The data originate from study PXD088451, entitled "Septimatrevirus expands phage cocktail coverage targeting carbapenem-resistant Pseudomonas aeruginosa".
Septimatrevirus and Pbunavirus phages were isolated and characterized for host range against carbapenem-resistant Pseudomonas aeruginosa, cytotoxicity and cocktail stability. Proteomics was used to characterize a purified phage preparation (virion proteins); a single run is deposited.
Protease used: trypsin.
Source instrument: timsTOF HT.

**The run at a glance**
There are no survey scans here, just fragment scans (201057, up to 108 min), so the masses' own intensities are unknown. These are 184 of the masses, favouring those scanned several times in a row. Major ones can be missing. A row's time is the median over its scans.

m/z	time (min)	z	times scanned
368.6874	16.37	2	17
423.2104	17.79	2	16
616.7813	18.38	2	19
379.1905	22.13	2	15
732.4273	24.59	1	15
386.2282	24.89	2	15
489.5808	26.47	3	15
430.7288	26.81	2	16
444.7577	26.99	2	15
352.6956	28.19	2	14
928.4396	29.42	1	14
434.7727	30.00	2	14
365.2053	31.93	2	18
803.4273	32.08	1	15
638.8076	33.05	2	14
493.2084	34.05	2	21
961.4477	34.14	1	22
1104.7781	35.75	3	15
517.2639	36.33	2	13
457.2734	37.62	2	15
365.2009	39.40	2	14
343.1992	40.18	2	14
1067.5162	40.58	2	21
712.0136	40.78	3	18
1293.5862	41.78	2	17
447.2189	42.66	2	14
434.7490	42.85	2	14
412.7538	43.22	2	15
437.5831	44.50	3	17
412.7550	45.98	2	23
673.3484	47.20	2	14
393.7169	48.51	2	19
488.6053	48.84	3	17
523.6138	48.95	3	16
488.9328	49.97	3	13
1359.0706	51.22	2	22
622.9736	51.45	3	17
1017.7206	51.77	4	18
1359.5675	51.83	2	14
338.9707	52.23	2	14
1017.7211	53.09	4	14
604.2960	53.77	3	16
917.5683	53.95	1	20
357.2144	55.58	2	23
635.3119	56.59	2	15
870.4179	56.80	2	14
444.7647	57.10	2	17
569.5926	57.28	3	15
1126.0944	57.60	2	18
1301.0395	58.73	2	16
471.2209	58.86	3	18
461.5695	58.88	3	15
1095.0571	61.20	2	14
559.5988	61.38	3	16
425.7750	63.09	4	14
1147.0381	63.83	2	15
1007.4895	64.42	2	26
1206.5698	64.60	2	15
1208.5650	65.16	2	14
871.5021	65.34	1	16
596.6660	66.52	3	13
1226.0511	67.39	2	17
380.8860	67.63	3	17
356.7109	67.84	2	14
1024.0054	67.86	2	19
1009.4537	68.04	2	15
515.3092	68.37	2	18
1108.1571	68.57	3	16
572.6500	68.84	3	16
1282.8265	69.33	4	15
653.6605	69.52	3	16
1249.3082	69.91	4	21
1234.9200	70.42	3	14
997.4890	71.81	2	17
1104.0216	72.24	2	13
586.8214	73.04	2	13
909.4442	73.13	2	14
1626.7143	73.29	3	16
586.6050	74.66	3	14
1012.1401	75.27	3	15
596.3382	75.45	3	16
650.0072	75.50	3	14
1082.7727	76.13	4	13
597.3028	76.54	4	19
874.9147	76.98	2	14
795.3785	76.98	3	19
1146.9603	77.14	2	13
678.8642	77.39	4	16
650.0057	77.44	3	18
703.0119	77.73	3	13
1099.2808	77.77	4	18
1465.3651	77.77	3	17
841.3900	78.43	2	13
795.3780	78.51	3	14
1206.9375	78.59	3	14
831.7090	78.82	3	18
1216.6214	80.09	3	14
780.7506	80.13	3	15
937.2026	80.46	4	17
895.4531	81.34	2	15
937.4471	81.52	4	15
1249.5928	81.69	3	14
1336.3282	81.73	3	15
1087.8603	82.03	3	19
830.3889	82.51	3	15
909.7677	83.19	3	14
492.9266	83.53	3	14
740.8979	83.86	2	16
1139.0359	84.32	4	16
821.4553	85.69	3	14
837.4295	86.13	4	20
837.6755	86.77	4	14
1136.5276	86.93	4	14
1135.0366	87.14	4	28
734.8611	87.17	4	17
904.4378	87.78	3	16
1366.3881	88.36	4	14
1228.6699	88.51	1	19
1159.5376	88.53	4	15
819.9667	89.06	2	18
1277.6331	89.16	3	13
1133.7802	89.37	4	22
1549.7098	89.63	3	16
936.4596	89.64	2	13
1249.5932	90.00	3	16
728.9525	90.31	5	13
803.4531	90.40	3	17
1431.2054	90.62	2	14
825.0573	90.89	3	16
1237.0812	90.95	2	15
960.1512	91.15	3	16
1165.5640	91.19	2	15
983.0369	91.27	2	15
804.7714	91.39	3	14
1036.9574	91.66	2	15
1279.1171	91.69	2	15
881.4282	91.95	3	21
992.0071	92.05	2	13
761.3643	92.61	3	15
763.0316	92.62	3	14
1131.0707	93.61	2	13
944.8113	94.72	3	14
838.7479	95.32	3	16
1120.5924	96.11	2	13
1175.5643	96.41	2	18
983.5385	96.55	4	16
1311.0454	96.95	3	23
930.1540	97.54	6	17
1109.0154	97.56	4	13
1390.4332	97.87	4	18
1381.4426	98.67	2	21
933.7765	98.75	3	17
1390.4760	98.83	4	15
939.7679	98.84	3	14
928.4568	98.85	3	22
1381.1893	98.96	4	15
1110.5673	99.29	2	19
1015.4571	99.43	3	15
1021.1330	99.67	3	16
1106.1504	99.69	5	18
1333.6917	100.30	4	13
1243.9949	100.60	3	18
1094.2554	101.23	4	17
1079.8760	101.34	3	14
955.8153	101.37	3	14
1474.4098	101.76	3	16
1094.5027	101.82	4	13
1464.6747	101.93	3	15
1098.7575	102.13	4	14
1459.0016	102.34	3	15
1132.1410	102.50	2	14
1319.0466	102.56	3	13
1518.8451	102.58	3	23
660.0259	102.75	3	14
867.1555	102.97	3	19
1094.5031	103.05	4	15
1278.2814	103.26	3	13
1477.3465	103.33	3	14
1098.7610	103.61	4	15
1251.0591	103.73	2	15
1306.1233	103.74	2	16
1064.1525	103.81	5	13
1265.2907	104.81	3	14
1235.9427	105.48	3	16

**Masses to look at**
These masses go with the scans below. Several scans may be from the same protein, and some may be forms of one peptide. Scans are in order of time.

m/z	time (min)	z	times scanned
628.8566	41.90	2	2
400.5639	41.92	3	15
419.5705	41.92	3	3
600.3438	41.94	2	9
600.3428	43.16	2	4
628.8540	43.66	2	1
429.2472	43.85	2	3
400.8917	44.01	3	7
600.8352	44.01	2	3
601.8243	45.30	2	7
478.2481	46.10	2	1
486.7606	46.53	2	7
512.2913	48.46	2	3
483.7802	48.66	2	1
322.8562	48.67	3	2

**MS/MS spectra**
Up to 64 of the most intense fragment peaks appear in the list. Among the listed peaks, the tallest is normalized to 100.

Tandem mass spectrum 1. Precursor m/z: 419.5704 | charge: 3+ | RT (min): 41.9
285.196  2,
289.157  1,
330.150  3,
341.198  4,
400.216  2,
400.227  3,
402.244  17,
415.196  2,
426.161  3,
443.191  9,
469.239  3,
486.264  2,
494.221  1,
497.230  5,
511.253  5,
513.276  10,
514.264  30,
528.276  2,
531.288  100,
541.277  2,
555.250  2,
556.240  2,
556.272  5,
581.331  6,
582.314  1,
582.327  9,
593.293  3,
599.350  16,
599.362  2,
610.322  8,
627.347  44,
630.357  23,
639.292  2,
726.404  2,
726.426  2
Best hit: VK(+57.02)DNLVELNR
Certainty: 0.45
Runners-up: (+57.02)-VKDNLVELNR 0.30; something unlisted 0.25
Positional isomers that this scan does not fully resolve.
Source protein: Uncharacterized protein (A0A6M4B9T0, Pseudomonas phage Epa15), if the peptide is right
Fragment assignments, taking the likeliest candidate: {"285.196": "b2", "289.157": "y2", "400.216": "b3", "402.244": "y3", "415.196": "internal-K(+57.02)DN", "486.264": "a4", "497.230": "b4-NH3", "513.276": "y4-H2O", "514.264": "b4", "528.276": "internal-K(+57.02)DNL", "531.288": "y4", "599.350": "a5", "610.322": "b5-NH3", "627.347": "b5", "630.357": "y5", "726.404": "b6"}

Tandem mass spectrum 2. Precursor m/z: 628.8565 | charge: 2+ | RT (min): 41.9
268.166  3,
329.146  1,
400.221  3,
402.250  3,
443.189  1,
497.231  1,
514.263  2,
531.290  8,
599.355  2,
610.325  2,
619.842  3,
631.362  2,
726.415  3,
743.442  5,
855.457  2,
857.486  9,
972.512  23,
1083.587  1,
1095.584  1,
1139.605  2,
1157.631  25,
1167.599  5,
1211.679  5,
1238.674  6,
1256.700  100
Best hit: VK(+57.02)DNLVELNR
Certainty: 0.85
Runners-up: something unlisted 0.15
Source protein: Uncharacterized protein (A0A6M4B9T0, Pseudomonas phage Epa15)
Fragment assignments: {"268.166": "b2-NH3", "400.221": "b3", "402.250": "y3", "497.231": "b4-NH3", "514.263": "b4", "531.290": "y4", "610.325": "b5-NH3", "619.842": "precursor-H2O++", "726.415": "b6", "743.442": "y6", "855.457": "b7", "857.486": "y7", "972.512": "y8", "1157.631": "y9", "1256.700": "precursor"}

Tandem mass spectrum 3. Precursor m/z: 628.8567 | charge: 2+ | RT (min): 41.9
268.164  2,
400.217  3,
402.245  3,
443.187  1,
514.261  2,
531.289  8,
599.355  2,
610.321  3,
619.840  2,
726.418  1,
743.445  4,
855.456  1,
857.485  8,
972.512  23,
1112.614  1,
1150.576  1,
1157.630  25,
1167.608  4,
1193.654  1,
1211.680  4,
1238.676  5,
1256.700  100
The same precursor as scan 2 and at about the same time. The peaks in common include that scan's b6, b7, y3, y4, y6, y7, y8 and y9.
Best hit: VK(+57.02)DNLVELNR
Certainty: 0.85
Runners-up: something unlisted 0.15
Source protein: Uncharacterized protein (A0A6M4B9T0, Pseudomonas phage Epa15)
Fragment assignments: {"268.164": "b2-NH3", "400.217": "b3", "402.245": "y3", "514.261": "b4", "531.289": "y4", "610.321": "b5-NH3", "619.840": "precursor-H2O++", "726.418": "b6", "743.445": "y6", "855.456": "b7", "857.485": "y7", "972.512": "y8", "1157.630": "y9", "1256.700": "precursor"}

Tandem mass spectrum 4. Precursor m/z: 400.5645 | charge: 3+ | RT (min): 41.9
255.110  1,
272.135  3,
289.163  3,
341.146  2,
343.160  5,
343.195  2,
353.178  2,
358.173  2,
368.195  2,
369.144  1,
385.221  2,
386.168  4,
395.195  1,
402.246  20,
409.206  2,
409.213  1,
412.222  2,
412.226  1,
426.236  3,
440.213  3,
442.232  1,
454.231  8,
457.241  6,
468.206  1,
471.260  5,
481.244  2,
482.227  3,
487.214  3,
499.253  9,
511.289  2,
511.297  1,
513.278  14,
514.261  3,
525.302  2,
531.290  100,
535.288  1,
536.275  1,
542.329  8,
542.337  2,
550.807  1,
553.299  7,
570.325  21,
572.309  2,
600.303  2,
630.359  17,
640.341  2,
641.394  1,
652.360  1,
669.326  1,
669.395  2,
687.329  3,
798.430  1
Compared with scan 2, the neutral mass is about 57.03 Da lighter. Shared peaks include that scan's y3 and y4. Shifted by that mass: that scan's b3 to 343.195, b4 to 457.241, b6 to 669.395, b7 to 798.430.
Best hit: VKDNLVELNR
Certainty: 0.99
Runners-up: none close
Source protein: Uncharacterized protein (A0A6M4B9T0, Pseudomonas phage Epa15)
Fragment assignments: {"272.135": "y2-NH3", "289.163": "y2", "343.160": "internal-DNL", "343.195": "b3", "358.173": "internal-KDN", "385.221": "y3-NH3", "402.246": "y3", "440.213": "b4-NH3", "442.232": "internal-DNLV", "457.241": "b4", "471.260": "internal-KDNL", "513.278": "b9++", "514.261": "y4-NH3", "531.290": "y4", "542.329": "a5", "550.807": "y9++", "553.299": "b5-NH3", "570.325": "b5", "630.359": "y5", "652.360": "b6-NH3", "669.395": "b6", "798.430": "b7"}

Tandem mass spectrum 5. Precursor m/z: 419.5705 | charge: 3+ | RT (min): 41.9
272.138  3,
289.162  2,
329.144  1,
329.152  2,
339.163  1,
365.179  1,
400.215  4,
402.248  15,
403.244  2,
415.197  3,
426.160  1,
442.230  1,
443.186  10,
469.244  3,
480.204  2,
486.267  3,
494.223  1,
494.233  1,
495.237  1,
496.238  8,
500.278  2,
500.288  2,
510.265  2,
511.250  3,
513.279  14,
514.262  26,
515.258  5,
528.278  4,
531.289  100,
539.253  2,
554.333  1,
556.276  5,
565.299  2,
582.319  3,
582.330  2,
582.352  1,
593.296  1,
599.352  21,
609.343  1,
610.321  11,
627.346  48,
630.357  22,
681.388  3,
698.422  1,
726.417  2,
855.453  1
Best hit: VK(+57.02)DNLVELNR
Certainty: 0.40
Runners-up: (+57.02)-VKDNLVELNR 0.30; something unlisted 0.30
Positional isomers that this scan does not fully resolve.
Source protein: Uncharacterized protein (A0A6M4B9T0, Pseudomonas phage Epa15), if the peptide is right
Fragment assignments, taking the likeliest candidate: {"272.138": "y2-NH3", "289.162": "y2", "400.215": "b3", "402.248": "y3", "415.197": "internal-K(+57.02)DN", "442.230": "internal-DNLV", "486.267": "a4", "513.279": "y4-H2O", "514.262": "b4", "528.278": "internal-K(+57.02)DNL", "531.289": "y4", "599.352": "a5", "610.321": "b5-NH3", "627.346": "b5", "630.357": "y5", "698.422": "a6", "726.417": "b6", "855.453": "b7"}

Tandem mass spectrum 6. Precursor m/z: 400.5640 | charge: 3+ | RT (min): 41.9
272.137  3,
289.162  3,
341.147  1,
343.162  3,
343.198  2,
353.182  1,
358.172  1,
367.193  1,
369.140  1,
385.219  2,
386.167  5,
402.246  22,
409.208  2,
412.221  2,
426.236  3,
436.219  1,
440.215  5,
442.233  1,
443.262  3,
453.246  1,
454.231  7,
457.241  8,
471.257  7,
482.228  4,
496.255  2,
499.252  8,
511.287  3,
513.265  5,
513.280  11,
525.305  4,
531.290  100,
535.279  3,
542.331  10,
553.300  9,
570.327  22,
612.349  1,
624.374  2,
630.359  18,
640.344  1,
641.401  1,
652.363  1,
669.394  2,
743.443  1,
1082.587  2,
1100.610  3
The same precursor as scan 4 and at about the same time. Shared peaks include scan 4's b3, b4, b5, b6, y2, y3, y4 and y5.
Best hit: VKDNLVELNR
Certainty: 0.99
Runners-up: none close
Source protein: Uncharacterized protein (A0A6M4B9T0, Pseudomonas phage Epa15)
Fragment assignments: {"272.137": "y2-NH3", "289.162": "y2", "343.162": "internal-DNL", "343.198": "b3", "358.172": "internal-KDN", "385.219": "y3-NH3", "402.246": "y3", "440.215": "b4-NH3", "442.233": "internal-DNLV", "457.241": "b4", "471.257": "internal-KDNL", "513.280": "y4-H2O", "531.290": "y4", "542.331": "a5", "553.300": "b5-NH3", "570.327": "b5", "612.349": "y5-H2O", "630.359": "y5", "641.401": "a6", "652.363": "b6-NH3", "669.394": "b6", "743.443": "y6", "1082.587": "y9-H2O", "1100.610": "y9"}

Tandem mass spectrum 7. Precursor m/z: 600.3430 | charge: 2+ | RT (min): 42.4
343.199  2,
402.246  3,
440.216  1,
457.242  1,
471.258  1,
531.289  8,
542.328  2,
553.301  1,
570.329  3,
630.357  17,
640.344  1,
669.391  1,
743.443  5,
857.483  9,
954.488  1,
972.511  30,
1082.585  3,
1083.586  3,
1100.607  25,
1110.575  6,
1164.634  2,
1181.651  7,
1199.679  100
Same neutral mass as scan 4, in a different charge state and at about the same time. Shared peaks include scan 4's b3, b4, b5, b6, y3, y4 and y5.
Best hit: VKDNLVELNR
Certainty: 0.99
Runners-up: none close
Source protein: Uncharacterized protein (A0A6M4B9T0, Pseudomonas phage Epa15)
Fragment assignments: {"343.199": "b3", "402.246": "y3", "440.216": "b4-NH3", "457.242": "b4", "471.258": "internal-KDNL", "531.289": "y4", "542.328": "a5", "553.301": "b5-NH3", "570.329": "b5", "630.357": "y5", "669.391": "b6", "743.443": "y6", "857.483": "y7", "972.511": "y8", "1083.586": "y9-NH3", "1100.607": "y9", "1199.679": "precursor"}

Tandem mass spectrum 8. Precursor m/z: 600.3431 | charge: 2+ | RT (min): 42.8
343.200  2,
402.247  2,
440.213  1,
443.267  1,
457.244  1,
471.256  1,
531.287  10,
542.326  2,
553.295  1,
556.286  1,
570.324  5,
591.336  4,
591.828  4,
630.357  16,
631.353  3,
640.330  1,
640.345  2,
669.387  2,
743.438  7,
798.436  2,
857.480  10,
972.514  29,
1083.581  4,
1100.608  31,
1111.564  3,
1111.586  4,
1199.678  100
Same neutral mass as scan 4, in a different charge state. Recurring here: that scan's b3, b4, b5, b6, b7, y3, y4 and y5.
Best hit: VKDNLVELNR
Certainty: 0.99
Runners-up: none close
Source protein: Uncharacterized protein (A0A6M4B9T0, Pseudomonas phage Epa15)
Fragment assignments: {"343.200": "b3", "402.247": "y3", "440.213": "b4-NH3", "457.244": "b4", "471.256": "internal-KDNL", "531.287": "y4", "542.326": "a5", "553.295": "b5-NH3", "570.324": "b5", "591.336": "precursor-H2O++", "591.828": "precursor-NH3++", "630.357": "y5", "669.387": "b6", "743.438": "y6", "798.436": "b7", "857.480": "y7", "972.514": "y8", "1083.581": "y9-NH3", "1100.608": "y9", "1199.678": "precursor"}

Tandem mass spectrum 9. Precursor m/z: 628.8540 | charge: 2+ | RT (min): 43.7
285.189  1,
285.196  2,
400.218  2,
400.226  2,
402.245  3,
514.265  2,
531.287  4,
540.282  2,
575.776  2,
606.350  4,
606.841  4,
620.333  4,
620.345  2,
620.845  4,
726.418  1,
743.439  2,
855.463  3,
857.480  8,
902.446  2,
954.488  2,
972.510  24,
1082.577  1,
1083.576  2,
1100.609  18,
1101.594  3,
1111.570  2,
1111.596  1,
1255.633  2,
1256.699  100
The same precursor as scan 2, but 2 min later. A modification may sit on another residue here, which would move the fragments between the two sites. Shared peaks include that scan's b4, b6, b7, y3, y4, y6, y7 and y8.
Best hit: (+57.02)-VKDNLVELNR
Certainty: 0.70
Runners-up: VK(+57.02)DNLVELNR 0.10; something unlisted 0.20
Positional isomers that this scan does not fully resolve.
Source protein: Uncharacterized protein (A0A6M4B9T0, Pseudomonas phage Epa15), if the peptide is right
Fragment assignments, taking the likeliest candidate: {"285.189": "b2", "400.218": "b3", "402.245": "y3", "514.265": "b4", "531.287": "y4", "620.333": "precursor-NH3++", "726.418": "b6", "743.439": "y6", "855.463": "b7", "857.480": "y7", "954.488": "y8-H2O", "972.510": "y8", "1082.577": "b9", "1083.576": "y9-NH3", "1100.609": "y9", "1256.699": "precursor"}

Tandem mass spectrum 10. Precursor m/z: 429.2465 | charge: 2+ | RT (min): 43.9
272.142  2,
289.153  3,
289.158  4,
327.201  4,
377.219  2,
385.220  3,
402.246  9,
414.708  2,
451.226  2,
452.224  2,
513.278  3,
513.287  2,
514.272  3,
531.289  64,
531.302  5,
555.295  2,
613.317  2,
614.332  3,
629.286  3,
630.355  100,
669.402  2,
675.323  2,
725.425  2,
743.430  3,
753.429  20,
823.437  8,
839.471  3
Against scan 6, this peptide measures about 342.19 Da lighter. Recurring here: scan 6's y2, y3, y4, y5 and y6. Shifted by that mass: scan 6's b6 to 327.201 (b3 here).
Best hit: NLVELNR
Certainty: 0.99
Runners-up: none close
Source protein: Uncharacterized protein (A0A6M4B9T0, Pseudomonas phage Epa15)
Fragment assignments: {"289.158": "y2", "327.201": "b3", "385.220": "y3-NH3", "402.246": "y3", "513.278": "y4-H2O", "531.289": "y4", "630.355": "y5", "725.425": "y6-H2O", "743.430": "y6"}

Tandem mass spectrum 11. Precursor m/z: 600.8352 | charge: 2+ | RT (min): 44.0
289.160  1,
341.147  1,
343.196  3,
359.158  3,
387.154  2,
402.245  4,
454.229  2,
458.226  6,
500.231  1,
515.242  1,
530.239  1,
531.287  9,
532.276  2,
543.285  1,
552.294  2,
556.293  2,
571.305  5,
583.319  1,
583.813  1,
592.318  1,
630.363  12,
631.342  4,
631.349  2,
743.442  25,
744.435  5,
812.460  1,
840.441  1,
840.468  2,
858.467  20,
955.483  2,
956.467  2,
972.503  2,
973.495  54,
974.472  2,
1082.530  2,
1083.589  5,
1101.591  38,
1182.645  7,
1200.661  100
Compared with scan 4, this peptide measures about 0.98 Da heavier. The peaks in common include that scan's b3, y2, y3, y4 and y5. Shifted by that mass: scan 4's b4 to 458.226, b5 to 571.305.
Best hit: VKDN(+0.98)LVELNR
Certainty: 0.99
Runners-up: none close
Source protein: Uncharacterized protein (A0A6M4B9T0, Pseudomonas phage Epa15)
Fragment assignments: {"289.160": "y2", "343.196": "b3", "359.158": "internal-KDN(+0.98)", "402.245": "y3", "458.226": "b4", "531.287": "y4", "571.305": "b5", "592.318": "precursor-NH3++", "630.363": "y5", "743.442": "y6", "840.468": "y7-H2O", "858.467": "y7", "955.483": "y8-H2O", "956.467": "y8-NH3", "973.495": "y8", "1083.589": "y9-H2O", "1101.591": "y9", "1200.661": "precursor"}

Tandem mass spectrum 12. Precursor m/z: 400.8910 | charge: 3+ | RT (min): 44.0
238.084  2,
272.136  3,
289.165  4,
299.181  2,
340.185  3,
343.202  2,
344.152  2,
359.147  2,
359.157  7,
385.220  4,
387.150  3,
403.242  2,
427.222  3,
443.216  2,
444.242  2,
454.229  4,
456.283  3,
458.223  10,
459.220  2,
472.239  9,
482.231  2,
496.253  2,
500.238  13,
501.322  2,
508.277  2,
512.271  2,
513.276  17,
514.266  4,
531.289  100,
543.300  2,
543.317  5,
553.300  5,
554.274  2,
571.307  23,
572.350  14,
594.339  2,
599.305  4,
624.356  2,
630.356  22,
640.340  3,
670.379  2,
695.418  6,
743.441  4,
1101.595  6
The same neutral mass as scan 11, at another charge and at about the same time. The peaks in common include that scan's b3, b4, b5, y2, y4, y5, y6 and y9.
Best hit: VKDN(+0.98)LVELNR
Certainty: 0.98
Runners-up: none close
Source protein: Uncharacterized protein (A0A6M4B9T0, Pseudomonas phage Epa15)
Fragment assignments: {"272.136": "y2-NH3", "289.165": "y2", "343.202": "b3", "359.157": "internal-KDN(+0.98)", "385.220": "y3-NH3", "443.216": "internal-DN(+0.98)LV", "458.223": "b4", "472.239": "internal-KDN(+0.98)L", "513.276": "y4-H2O", "514.266": "y4-NH3", "531.289": "y4", "543.317": "a5", "553.300": "b5-H2O", "554.274": "b5-NH3", "571.307": "b5", "630.356": "y5", "670.379": "b6", "743.441": "y6", "1101.595": "y9"}

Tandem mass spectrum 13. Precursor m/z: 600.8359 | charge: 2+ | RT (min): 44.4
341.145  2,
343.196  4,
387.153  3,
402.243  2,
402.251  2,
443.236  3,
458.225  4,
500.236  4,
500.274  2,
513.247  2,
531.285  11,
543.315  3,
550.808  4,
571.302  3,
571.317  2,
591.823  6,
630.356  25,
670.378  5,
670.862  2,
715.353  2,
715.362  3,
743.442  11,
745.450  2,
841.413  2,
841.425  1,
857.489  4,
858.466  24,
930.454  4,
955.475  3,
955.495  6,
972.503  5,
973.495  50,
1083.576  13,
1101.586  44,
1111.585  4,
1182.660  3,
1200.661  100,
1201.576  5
Same precursor as scan 11 and at about the same time. Shared peaks include that scan's b5, y3, y4, y5, y6, y7, y8 and y9.
Best hit: VKDN(+0.98)LVELNR
Certainty: 0.99
Runners-up: none close
Source protein: Uncharacterized protein (A0A6M4B9T0, Pseudomonas phage Epa15)
Fragment assignments: {"343.196": "b3", "402.243": "y3", "458.225": "b4", "531.285": "y4", "543.315": "a5", "571.302": "b5", "591.823": "precursor-H2O++", "630.356": "y5", "670.378": "b6", "743.442": "y6", "841.425": "y7-NH3", "858.466": "y7", "955.475": "y8-H2O", "973.495": "y8", "1083.576": "y9-H2O", "1101.586": "y9", "1200.661": "precursor"}

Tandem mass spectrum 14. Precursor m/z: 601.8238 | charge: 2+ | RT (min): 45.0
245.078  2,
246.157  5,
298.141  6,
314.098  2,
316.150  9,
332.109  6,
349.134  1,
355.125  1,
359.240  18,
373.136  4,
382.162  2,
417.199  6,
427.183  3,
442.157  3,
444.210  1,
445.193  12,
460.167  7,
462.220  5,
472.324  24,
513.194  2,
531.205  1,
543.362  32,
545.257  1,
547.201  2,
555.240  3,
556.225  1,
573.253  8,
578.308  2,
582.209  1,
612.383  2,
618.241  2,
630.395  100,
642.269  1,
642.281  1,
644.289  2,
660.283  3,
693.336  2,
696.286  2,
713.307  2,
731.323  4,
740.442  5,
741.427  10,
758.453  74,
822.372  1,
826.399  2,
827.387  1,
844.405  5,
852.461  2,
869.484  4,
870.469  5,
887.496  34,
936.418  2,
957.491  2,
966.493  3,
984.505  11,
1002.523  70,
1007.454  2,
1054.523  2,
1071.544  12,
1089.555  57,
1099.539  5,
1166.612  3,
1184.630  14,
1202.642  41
Best hit: LSDEQSALIAR
Certainty: 0.99
Runners-up: none close
Source protein: Uncharacterized protein (A0A6M4B9T0, Pseudomonas phage Epa15)
Fragment assignments: {"245.078": "internal-DE", "246.157": "y2", "298.141": "b3-H2O", "314.098": "internal-SDE-H2O", "316.150": "b3", "332.109": "internal-SDE", "355.125": "internal-DEQ-H2O", "359.240": "y3", "373.136": "internal-DEQ", "417.199": "a4", "427.183": "b4-H2O", "445.193": "b4", "460.167": "internal-SDEQ", "472.324": "y4", "543.362": "y5", "545.257": "a5", "555.240": "b5-H2O", "556.225": "b5-NH3", "573.253": "b5", "612.383": "y6-H2O", "630.395": "y6", "642.269": "b6-H2O", "660.283": "b6", "713.307": "b7-H2O", "731.323": "b7", "740.442": "y7-H2O", "741.427": "y7-NH3", "758.453": "y7", "826.399": "b8-H2O", "844.405": "b8", "869.484": "y8-H2O", "870.469": "y8-NH3", "887.496": "y8", "957.491": "b9", "984.505": "y9-H2O", "1002.523": "y9", "1071.544": "y10-H2O", "1089.555": "y10", "1202.642": "precursor"}

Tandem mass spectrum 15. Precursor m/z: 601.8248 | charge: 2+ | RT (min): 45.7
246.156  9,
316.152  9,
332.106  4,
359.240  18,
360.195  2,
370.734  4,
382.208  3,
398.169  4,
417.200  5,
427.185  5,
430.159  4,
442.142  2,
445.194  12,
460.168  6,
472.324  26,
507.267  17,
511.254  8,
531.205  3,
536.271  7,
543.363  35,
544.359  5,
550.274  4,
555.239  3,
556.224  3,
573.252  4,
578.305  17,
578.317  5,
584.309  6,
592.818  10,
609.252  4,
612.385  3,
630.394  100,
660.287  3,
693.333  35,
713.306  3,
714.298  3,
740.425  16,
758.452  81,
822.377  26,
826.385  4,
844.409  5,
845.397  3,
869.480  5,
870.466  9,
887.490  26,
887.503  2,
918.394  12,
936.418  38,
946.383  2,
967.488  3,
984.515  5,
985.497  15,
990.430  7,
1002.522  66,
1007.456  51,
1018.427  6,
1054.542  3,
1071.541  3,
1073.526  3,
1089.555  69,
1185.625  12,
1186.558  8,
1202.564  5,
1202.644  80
The same precursor as scan 14. Recurring here: that scan's y3, y4, y5, y6, y7, y8, y9 and y10.
Best hit: LSDEQSALIAR
Certainty: 0.99
Runners-up: none close
Source protein: Uncharacterized protein (A0A6M4B9T0, Pseudomonas phage Epa15)
Fragment assignments: {"246.156": "y2", "316.152": "b3", "332.106": "internal-SDE", "359.240": "y3", "417.200": "a4", "427.185": "b4-H2O", "445.194": "b4", "460.168": "internal-SDEQ", "472.324": "y4", "536.271": "y10-H2O++", "543.363": "y5", "555.239": "b5-H2O", "556.224": "b5-NH3", "573.252": "b5", "592.818": "precursor-H2O++", "612.385": "y6-H2O", "630.394": "y6", "660.287": "b6", "713.306": "b7-H2O", "714.298": "b7-NH3", "758.452": "y7", "826.385": "b8-H2O", "844.409": "b8", "869.480": "y8-H2O", "870.466": "y8-NH3", "887.490": "y8", "984.515": "y9-H2O", "985.497": "y9-NH3", "1002.522": "y9", "1071.541": "y10-H2O", "1089.555": "y10", "1202.644": "precursor"}

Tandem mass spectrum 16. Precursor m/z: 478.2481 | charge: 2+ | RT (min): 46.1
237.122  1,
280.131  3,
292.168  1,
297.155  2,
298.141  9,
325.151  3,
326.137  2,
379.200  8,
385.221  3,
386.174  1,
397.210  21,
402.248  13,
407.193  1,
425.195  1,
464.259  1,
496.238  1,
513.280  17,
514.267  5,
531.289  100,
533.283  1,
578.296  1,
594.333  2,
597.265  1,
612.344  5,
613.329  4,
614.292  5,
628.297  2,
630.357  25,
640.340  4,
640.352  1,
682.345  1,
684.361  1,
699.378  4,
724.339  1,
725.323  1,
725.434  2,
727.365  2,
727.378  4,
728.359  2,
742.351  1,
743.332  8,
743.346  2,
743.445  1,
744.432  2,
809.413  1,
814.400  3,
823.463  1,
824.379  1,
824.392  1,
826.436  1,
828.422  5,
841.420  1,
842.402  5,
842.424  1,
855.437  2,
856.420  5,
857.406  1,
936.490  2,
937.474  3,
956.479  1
Against scan 10, this peptide measures about 98.00 Da heavier. Shared peaks include scan 10's y3, y4, y5 and y6.
Best hit: DN(-17.03)LVELNR
Certainty: 0.75
Runners-up: something unlisted 0.25
Source protein: Uncharacterized protein (A0A6M4B9T0, Pseudomonas phage Epa15), if the peptide is right
Fragment assignments: {"298.141": "a3", "326.137": "b3", "385.221": "y3-NH3", "402.248": "y3", "407.193": "b4-H2O", "513.280": "y4-H2O", "514.267": "y4-NH3", "531.289": "y4", "612.344": "y5-H2O", "613.329": "y5-NH3", "630.357": "y5", "725.434": "y6-H2O", "743.445": "y6"}

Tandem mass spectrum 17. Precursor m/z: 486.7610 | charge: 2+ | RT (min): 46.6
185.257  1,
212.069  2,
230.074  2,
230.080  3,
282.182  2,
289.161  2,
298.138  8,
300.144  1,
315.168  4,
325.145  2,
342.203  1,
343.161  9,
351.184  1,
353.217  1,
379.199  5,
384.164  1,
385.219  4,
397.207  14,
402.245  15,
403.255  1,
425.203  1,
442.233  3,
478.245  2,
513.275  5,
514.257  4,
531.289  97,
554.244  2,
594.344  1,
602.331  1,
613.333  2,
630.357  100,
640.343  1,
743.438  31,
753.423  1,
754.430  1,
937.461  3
Relative to scan 10, the neutral mass is about 115.03 Da heavier. Shared peaks include scan 10's y2, y3, y4, y5 and y6. Shifted by that mass: scan 10's b3 to 442.233 (b4 here).
Best hit: DNLVELNR
Certainty: 0.99
Runners-up: none close
Source protein: Uncharacterized protein (A0A6M4B9T0, Pseudomonas phage Epa15)
Fragment assignments: {"212.069": "b2-H2O", "230.080": "b2", "289.161": "y2", "315.168": "a3", "342.203": "internal-LVE", "343.161": "b3", "385.219": "y3-NH3", "402.245": "y3", "425.203": "b4-NH3", "442.233": "b4", "478.245": "precursor-NH3++", "513.275": "y4-H2O", "514.257": "y4-NH3", "531.289": "y4", "554.244": "b5-NH3", "613.333": "y5-NH3", "630.357": "y5", "743.438": "y6"}

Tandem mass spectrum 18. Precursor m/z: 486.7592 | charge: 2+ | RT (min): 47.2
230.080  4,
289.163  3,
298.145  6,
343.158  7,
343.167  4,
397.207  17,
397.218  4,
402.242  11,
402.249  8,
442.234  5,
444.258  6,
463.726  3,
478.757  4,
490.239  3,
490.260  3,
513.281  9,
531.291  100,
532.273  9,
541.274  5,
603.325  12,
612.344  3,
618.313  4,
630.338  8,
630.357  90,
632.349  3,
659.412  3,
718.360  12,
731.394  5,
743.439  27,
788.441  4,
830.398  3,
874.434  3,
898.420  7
The same precursor as scan 17. Shared peaks include that scan's b2, b3, b4, y2, y3, y4, y5 and y6.
Best hit: DNLVELNR
Certainty: 0.99
Runners-up: none close
Source protein: Uncharacterized protein (A0A6M4B9T0, Pseudomonas phage Epa15)
Fragment assignments: {"230.080": "b2", "289.163": "y2", "343.158": "b3", "402.249": "y3", "442.234": "b4", "513.281": "y4-H2O", "531.291": "y4", "612.344": "y5-H2O", "630.357": "y5", "743.439": "y6"}

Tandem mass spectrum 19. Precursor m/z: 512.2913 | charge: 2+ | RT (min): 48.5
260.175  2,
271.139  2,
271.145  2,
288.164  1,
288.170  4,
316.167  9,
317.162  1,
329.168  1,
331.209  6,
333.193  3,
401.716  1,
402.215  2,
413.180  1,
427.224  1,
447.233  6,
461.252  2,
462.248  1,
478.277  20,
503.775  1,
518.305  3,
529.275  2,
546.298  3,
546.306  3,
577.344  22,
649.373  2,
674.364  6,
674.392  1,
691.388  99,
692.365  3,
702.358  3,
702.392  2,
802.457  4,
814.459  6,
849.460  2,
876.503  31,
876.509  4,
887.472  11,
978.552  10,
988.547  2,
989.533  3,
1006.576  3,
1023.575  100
Best hit: FK(+57.02)NVFGVR
Certainty: 0.85
Runners-up: (+57.02)-FKNVFGVR 0.05
Positional isomers that this scan does not fully resolve.
Source protein: Uncharacterized protein (A0A6M4B9T0, Pseudomonas phage Epa15)
Fragment assignments, taking the likeliest candidate: {"316.167": "b2-NH3", "331.209": "y3", "333.193": "b2", "447.233": "b3", "461.252": "y4-NH3", "478.277": "y4", "503.775": "precursor-NH3++", "518.305": "a4", "529.275": "b4-NH3", "546.306": "b4", "577.344": "y5", "674.364": "y6-NH3", "691.388": "y6", "849.460": "b7", "876.503": "y7", "1023.575": "precursor"}

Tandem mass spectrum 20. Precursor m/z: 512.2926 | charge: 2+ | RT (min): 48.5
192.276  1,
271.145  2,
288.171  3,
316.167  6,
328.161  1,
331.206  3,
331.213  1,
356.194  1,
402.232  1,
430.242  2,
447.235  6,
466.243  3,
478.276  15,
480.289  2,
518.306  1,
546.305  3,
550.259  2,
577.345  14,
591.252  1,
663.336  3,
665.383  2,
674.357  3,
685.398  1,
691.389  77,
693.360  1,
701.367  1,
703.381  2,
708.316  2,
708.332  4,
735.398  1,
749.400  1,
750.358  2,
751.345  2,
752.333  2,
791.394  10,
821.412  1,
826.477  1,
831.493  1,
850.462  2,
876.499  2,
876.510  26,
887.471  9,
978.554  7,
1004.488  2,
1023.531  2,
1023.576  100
Same precursor as scan 19 and at about the same time. The peaks in common include scan 19's b3, b4, y3, y4, y5, y6 and y7.
Best hit: FK(+57.02)NVFGVR
Certainty: 0.90
Runners-up: none close
Source protein: Uncharacterized protein (A0A6M4B9T0, Pseudomonas phage Epa15)
Fragment assignments: {"316.167": "b2-NH3", "331.206": "y3", "430.242": "y7-NH3++", "447.235": "b3", "478.276": "y4", "518.306": "a4", "546.305": "b4", "577.345": "y5", "674.357": "y6-NH3", "691.389": "y6", "693.360": "b5", "876.510": "y7", "1023.576": "precursor"}

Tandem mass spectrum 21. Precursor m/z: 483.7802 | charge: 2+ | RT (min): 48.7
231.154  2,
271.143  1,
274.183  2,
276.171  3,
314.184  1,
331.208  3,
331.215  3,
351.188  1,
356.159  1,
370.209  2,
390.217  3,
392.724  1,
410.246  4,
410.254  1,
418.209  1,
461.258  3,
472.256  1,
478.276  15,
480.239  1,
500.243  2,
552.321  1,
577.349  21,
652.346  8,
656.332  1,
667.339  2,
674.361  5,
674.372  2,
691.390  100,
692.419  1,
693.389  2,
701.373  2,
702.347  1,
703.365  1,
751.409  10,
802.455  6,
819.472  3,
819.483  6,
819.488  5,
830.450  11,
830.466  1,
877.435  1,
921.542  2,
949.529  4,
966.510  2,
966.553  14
Relative to scan 19, the neutral mass is about 57.02 Da lighter. Shared peaks include scan 19's y3, y4, y5 and y6. Moved by the same mass: that scan's b2 to 276.171, b3 to 390.217, y7 to 819.483.
Best hit: FKNVFGVR
Certainty: 0.99
Runners-up: none close
Source protein: Uncharacterized protein (A0A6M4B9T0, Pseudomonas phage Epa15)
Fragment assignments: {"274.183": "y2", "276.171": "b2", "314.184": "y3-NH3", "331.208": "y3", "390.217": "b3", "410.246": "y7++", "418.209": "internal-NVFG", "461.258": "y4-NH3", "472.256": "b4-NH3", "478.276": "y4", "577.349": "y5", "674.361": "y6-NH3", "691.390": "y6", "802.455": "y7-NH3", "819.483": "y7", "966.553": "precursor"}

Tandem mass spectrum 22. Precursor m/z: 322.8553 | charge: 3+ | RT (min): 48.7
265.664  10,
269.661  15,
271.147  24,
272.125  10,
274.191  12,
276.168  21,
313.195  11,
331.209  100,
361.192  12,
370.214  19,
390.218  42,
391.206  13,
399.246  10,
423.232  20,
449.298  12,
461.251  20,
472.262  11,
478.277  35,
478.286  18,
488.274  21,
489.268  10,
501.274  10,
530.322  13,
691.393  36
The same neutral mass as scan 21, in a different charge state and at about the same time. Recurring here: scan 21's b2, b3, y2, y3, y4 and y6.
Best hit: FKNVFGVR
Certainty: 0.98
Runners-up: none close
Source protein: Uncharacterized protein (A0A6M4B9T0, Pseudomonas phage Epa15)
Fragment assignments: {"274.191": "y2", "276.168": "b2", "331.209": "y3", "390.218": "b3", "461.251": "y4-NH3", "472.262": "b4-NH3", "478.277": "y4", "691.393": "y6"}

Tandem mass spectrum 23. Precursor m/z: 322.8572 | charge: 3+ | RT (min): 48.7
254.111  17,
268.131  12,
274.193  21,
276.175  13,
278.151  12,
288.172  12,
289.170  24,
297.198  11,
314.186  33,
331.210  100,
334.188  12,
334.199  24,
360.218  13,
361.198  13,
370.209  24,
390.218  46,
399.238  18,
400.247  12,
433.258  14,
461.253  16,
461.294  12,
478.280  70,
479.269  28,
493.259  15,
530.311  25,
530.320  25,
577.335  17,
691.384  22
Same neutral mass as scan 21, at another charge and at about the same time. Shared peaks include that scan's b2, b3, y3, y4 and y6.
Best hit: FKNVFGVR
Certainty: 0.95
Runners-up: none close
Source protein: Uncharacterized protein (A0A6M4B9T0, Pseudomonas phage Epa15)
Fragment assignments: {"276.175": "b2", "314.186": "y3-NH3", "331.210": "y3", "390.218": "b3", "461.253": "y4-NH3", "478.280": "y4", "577.335": "y5", "691.384": "y6"}

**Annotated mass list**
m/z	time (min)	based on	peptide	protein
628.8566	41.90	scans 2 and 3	VK(+57.02)DNLVELNR	Uncharacterized protein (A0A6M4B9T0)
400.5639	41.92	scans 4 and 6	VKDNLVELNR	Uncharacterized protein (A0A6M4B9T0)
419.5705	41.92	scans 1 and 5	VK(+57.02)DNLVELNR (only a guess)	Uncharacterized protein (A0A6M4B9T0), if the peptide is right
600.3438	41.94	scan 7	VKDNLVELNR	Uncharacterized protein (A0A6M4B9T0)
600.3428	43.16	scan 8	VKDNLVELNR	Uncharacterized protein (A0A6M4B9T0)
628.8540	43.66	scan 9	(+57.02)-VKDNLVELNR (uncertain)	Uncharacterized protein (A0A6M4B9T0), if the peptide is right
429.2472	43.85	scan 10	NLVELNR	Uncharacterized protein (A0A6M4B9T0)
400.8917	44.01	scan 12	VKDN(+0.98)LVELNR	Uncharacterized protein (A0A6M4B9T0)
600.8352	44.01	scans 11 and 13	VKDN(+0.98)LVELNR	Uncharacterized protein (A0A6M4B9T0)
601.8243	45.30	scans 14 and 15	LSDEQSALIAR	Uncharacterized protein (A0A6M4B9T0)
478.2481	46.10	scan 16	DN(-17.03)LVELNR (uncertain)	Uncharacterized protein (A0A6M4B9T0), if the peptide is right
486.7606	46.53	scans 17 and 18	DNLVELNR	Uncharacterized protein (A0A6M4B9T0)
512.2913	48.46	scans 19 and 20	FK(+57.02)NVFGVR	Uncharacterized protein (A0A6M4B9T0)
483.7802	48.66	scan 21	FKNVFGVR	Uncharacterized protein (A0A6M4B9T0)
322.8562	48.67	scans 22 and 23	FKNVFGVR	Uncharacterized protein (A0A6M4B9T0)

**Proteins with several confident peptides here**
- Scans 2, 3, 4, 6, 7, 8, 10, 11, 12, 13, 14, 15, 17, 18, 19, 20, 21, 22 and 23: 5 peptides of Uncharacterized protein (A0A6M4B9T0, Pseudomonas phage Epa15). These scans cover residues 148-158 and 165-182 of its 765 residues. Scans 1, 5, 9 and 16 may belong here too.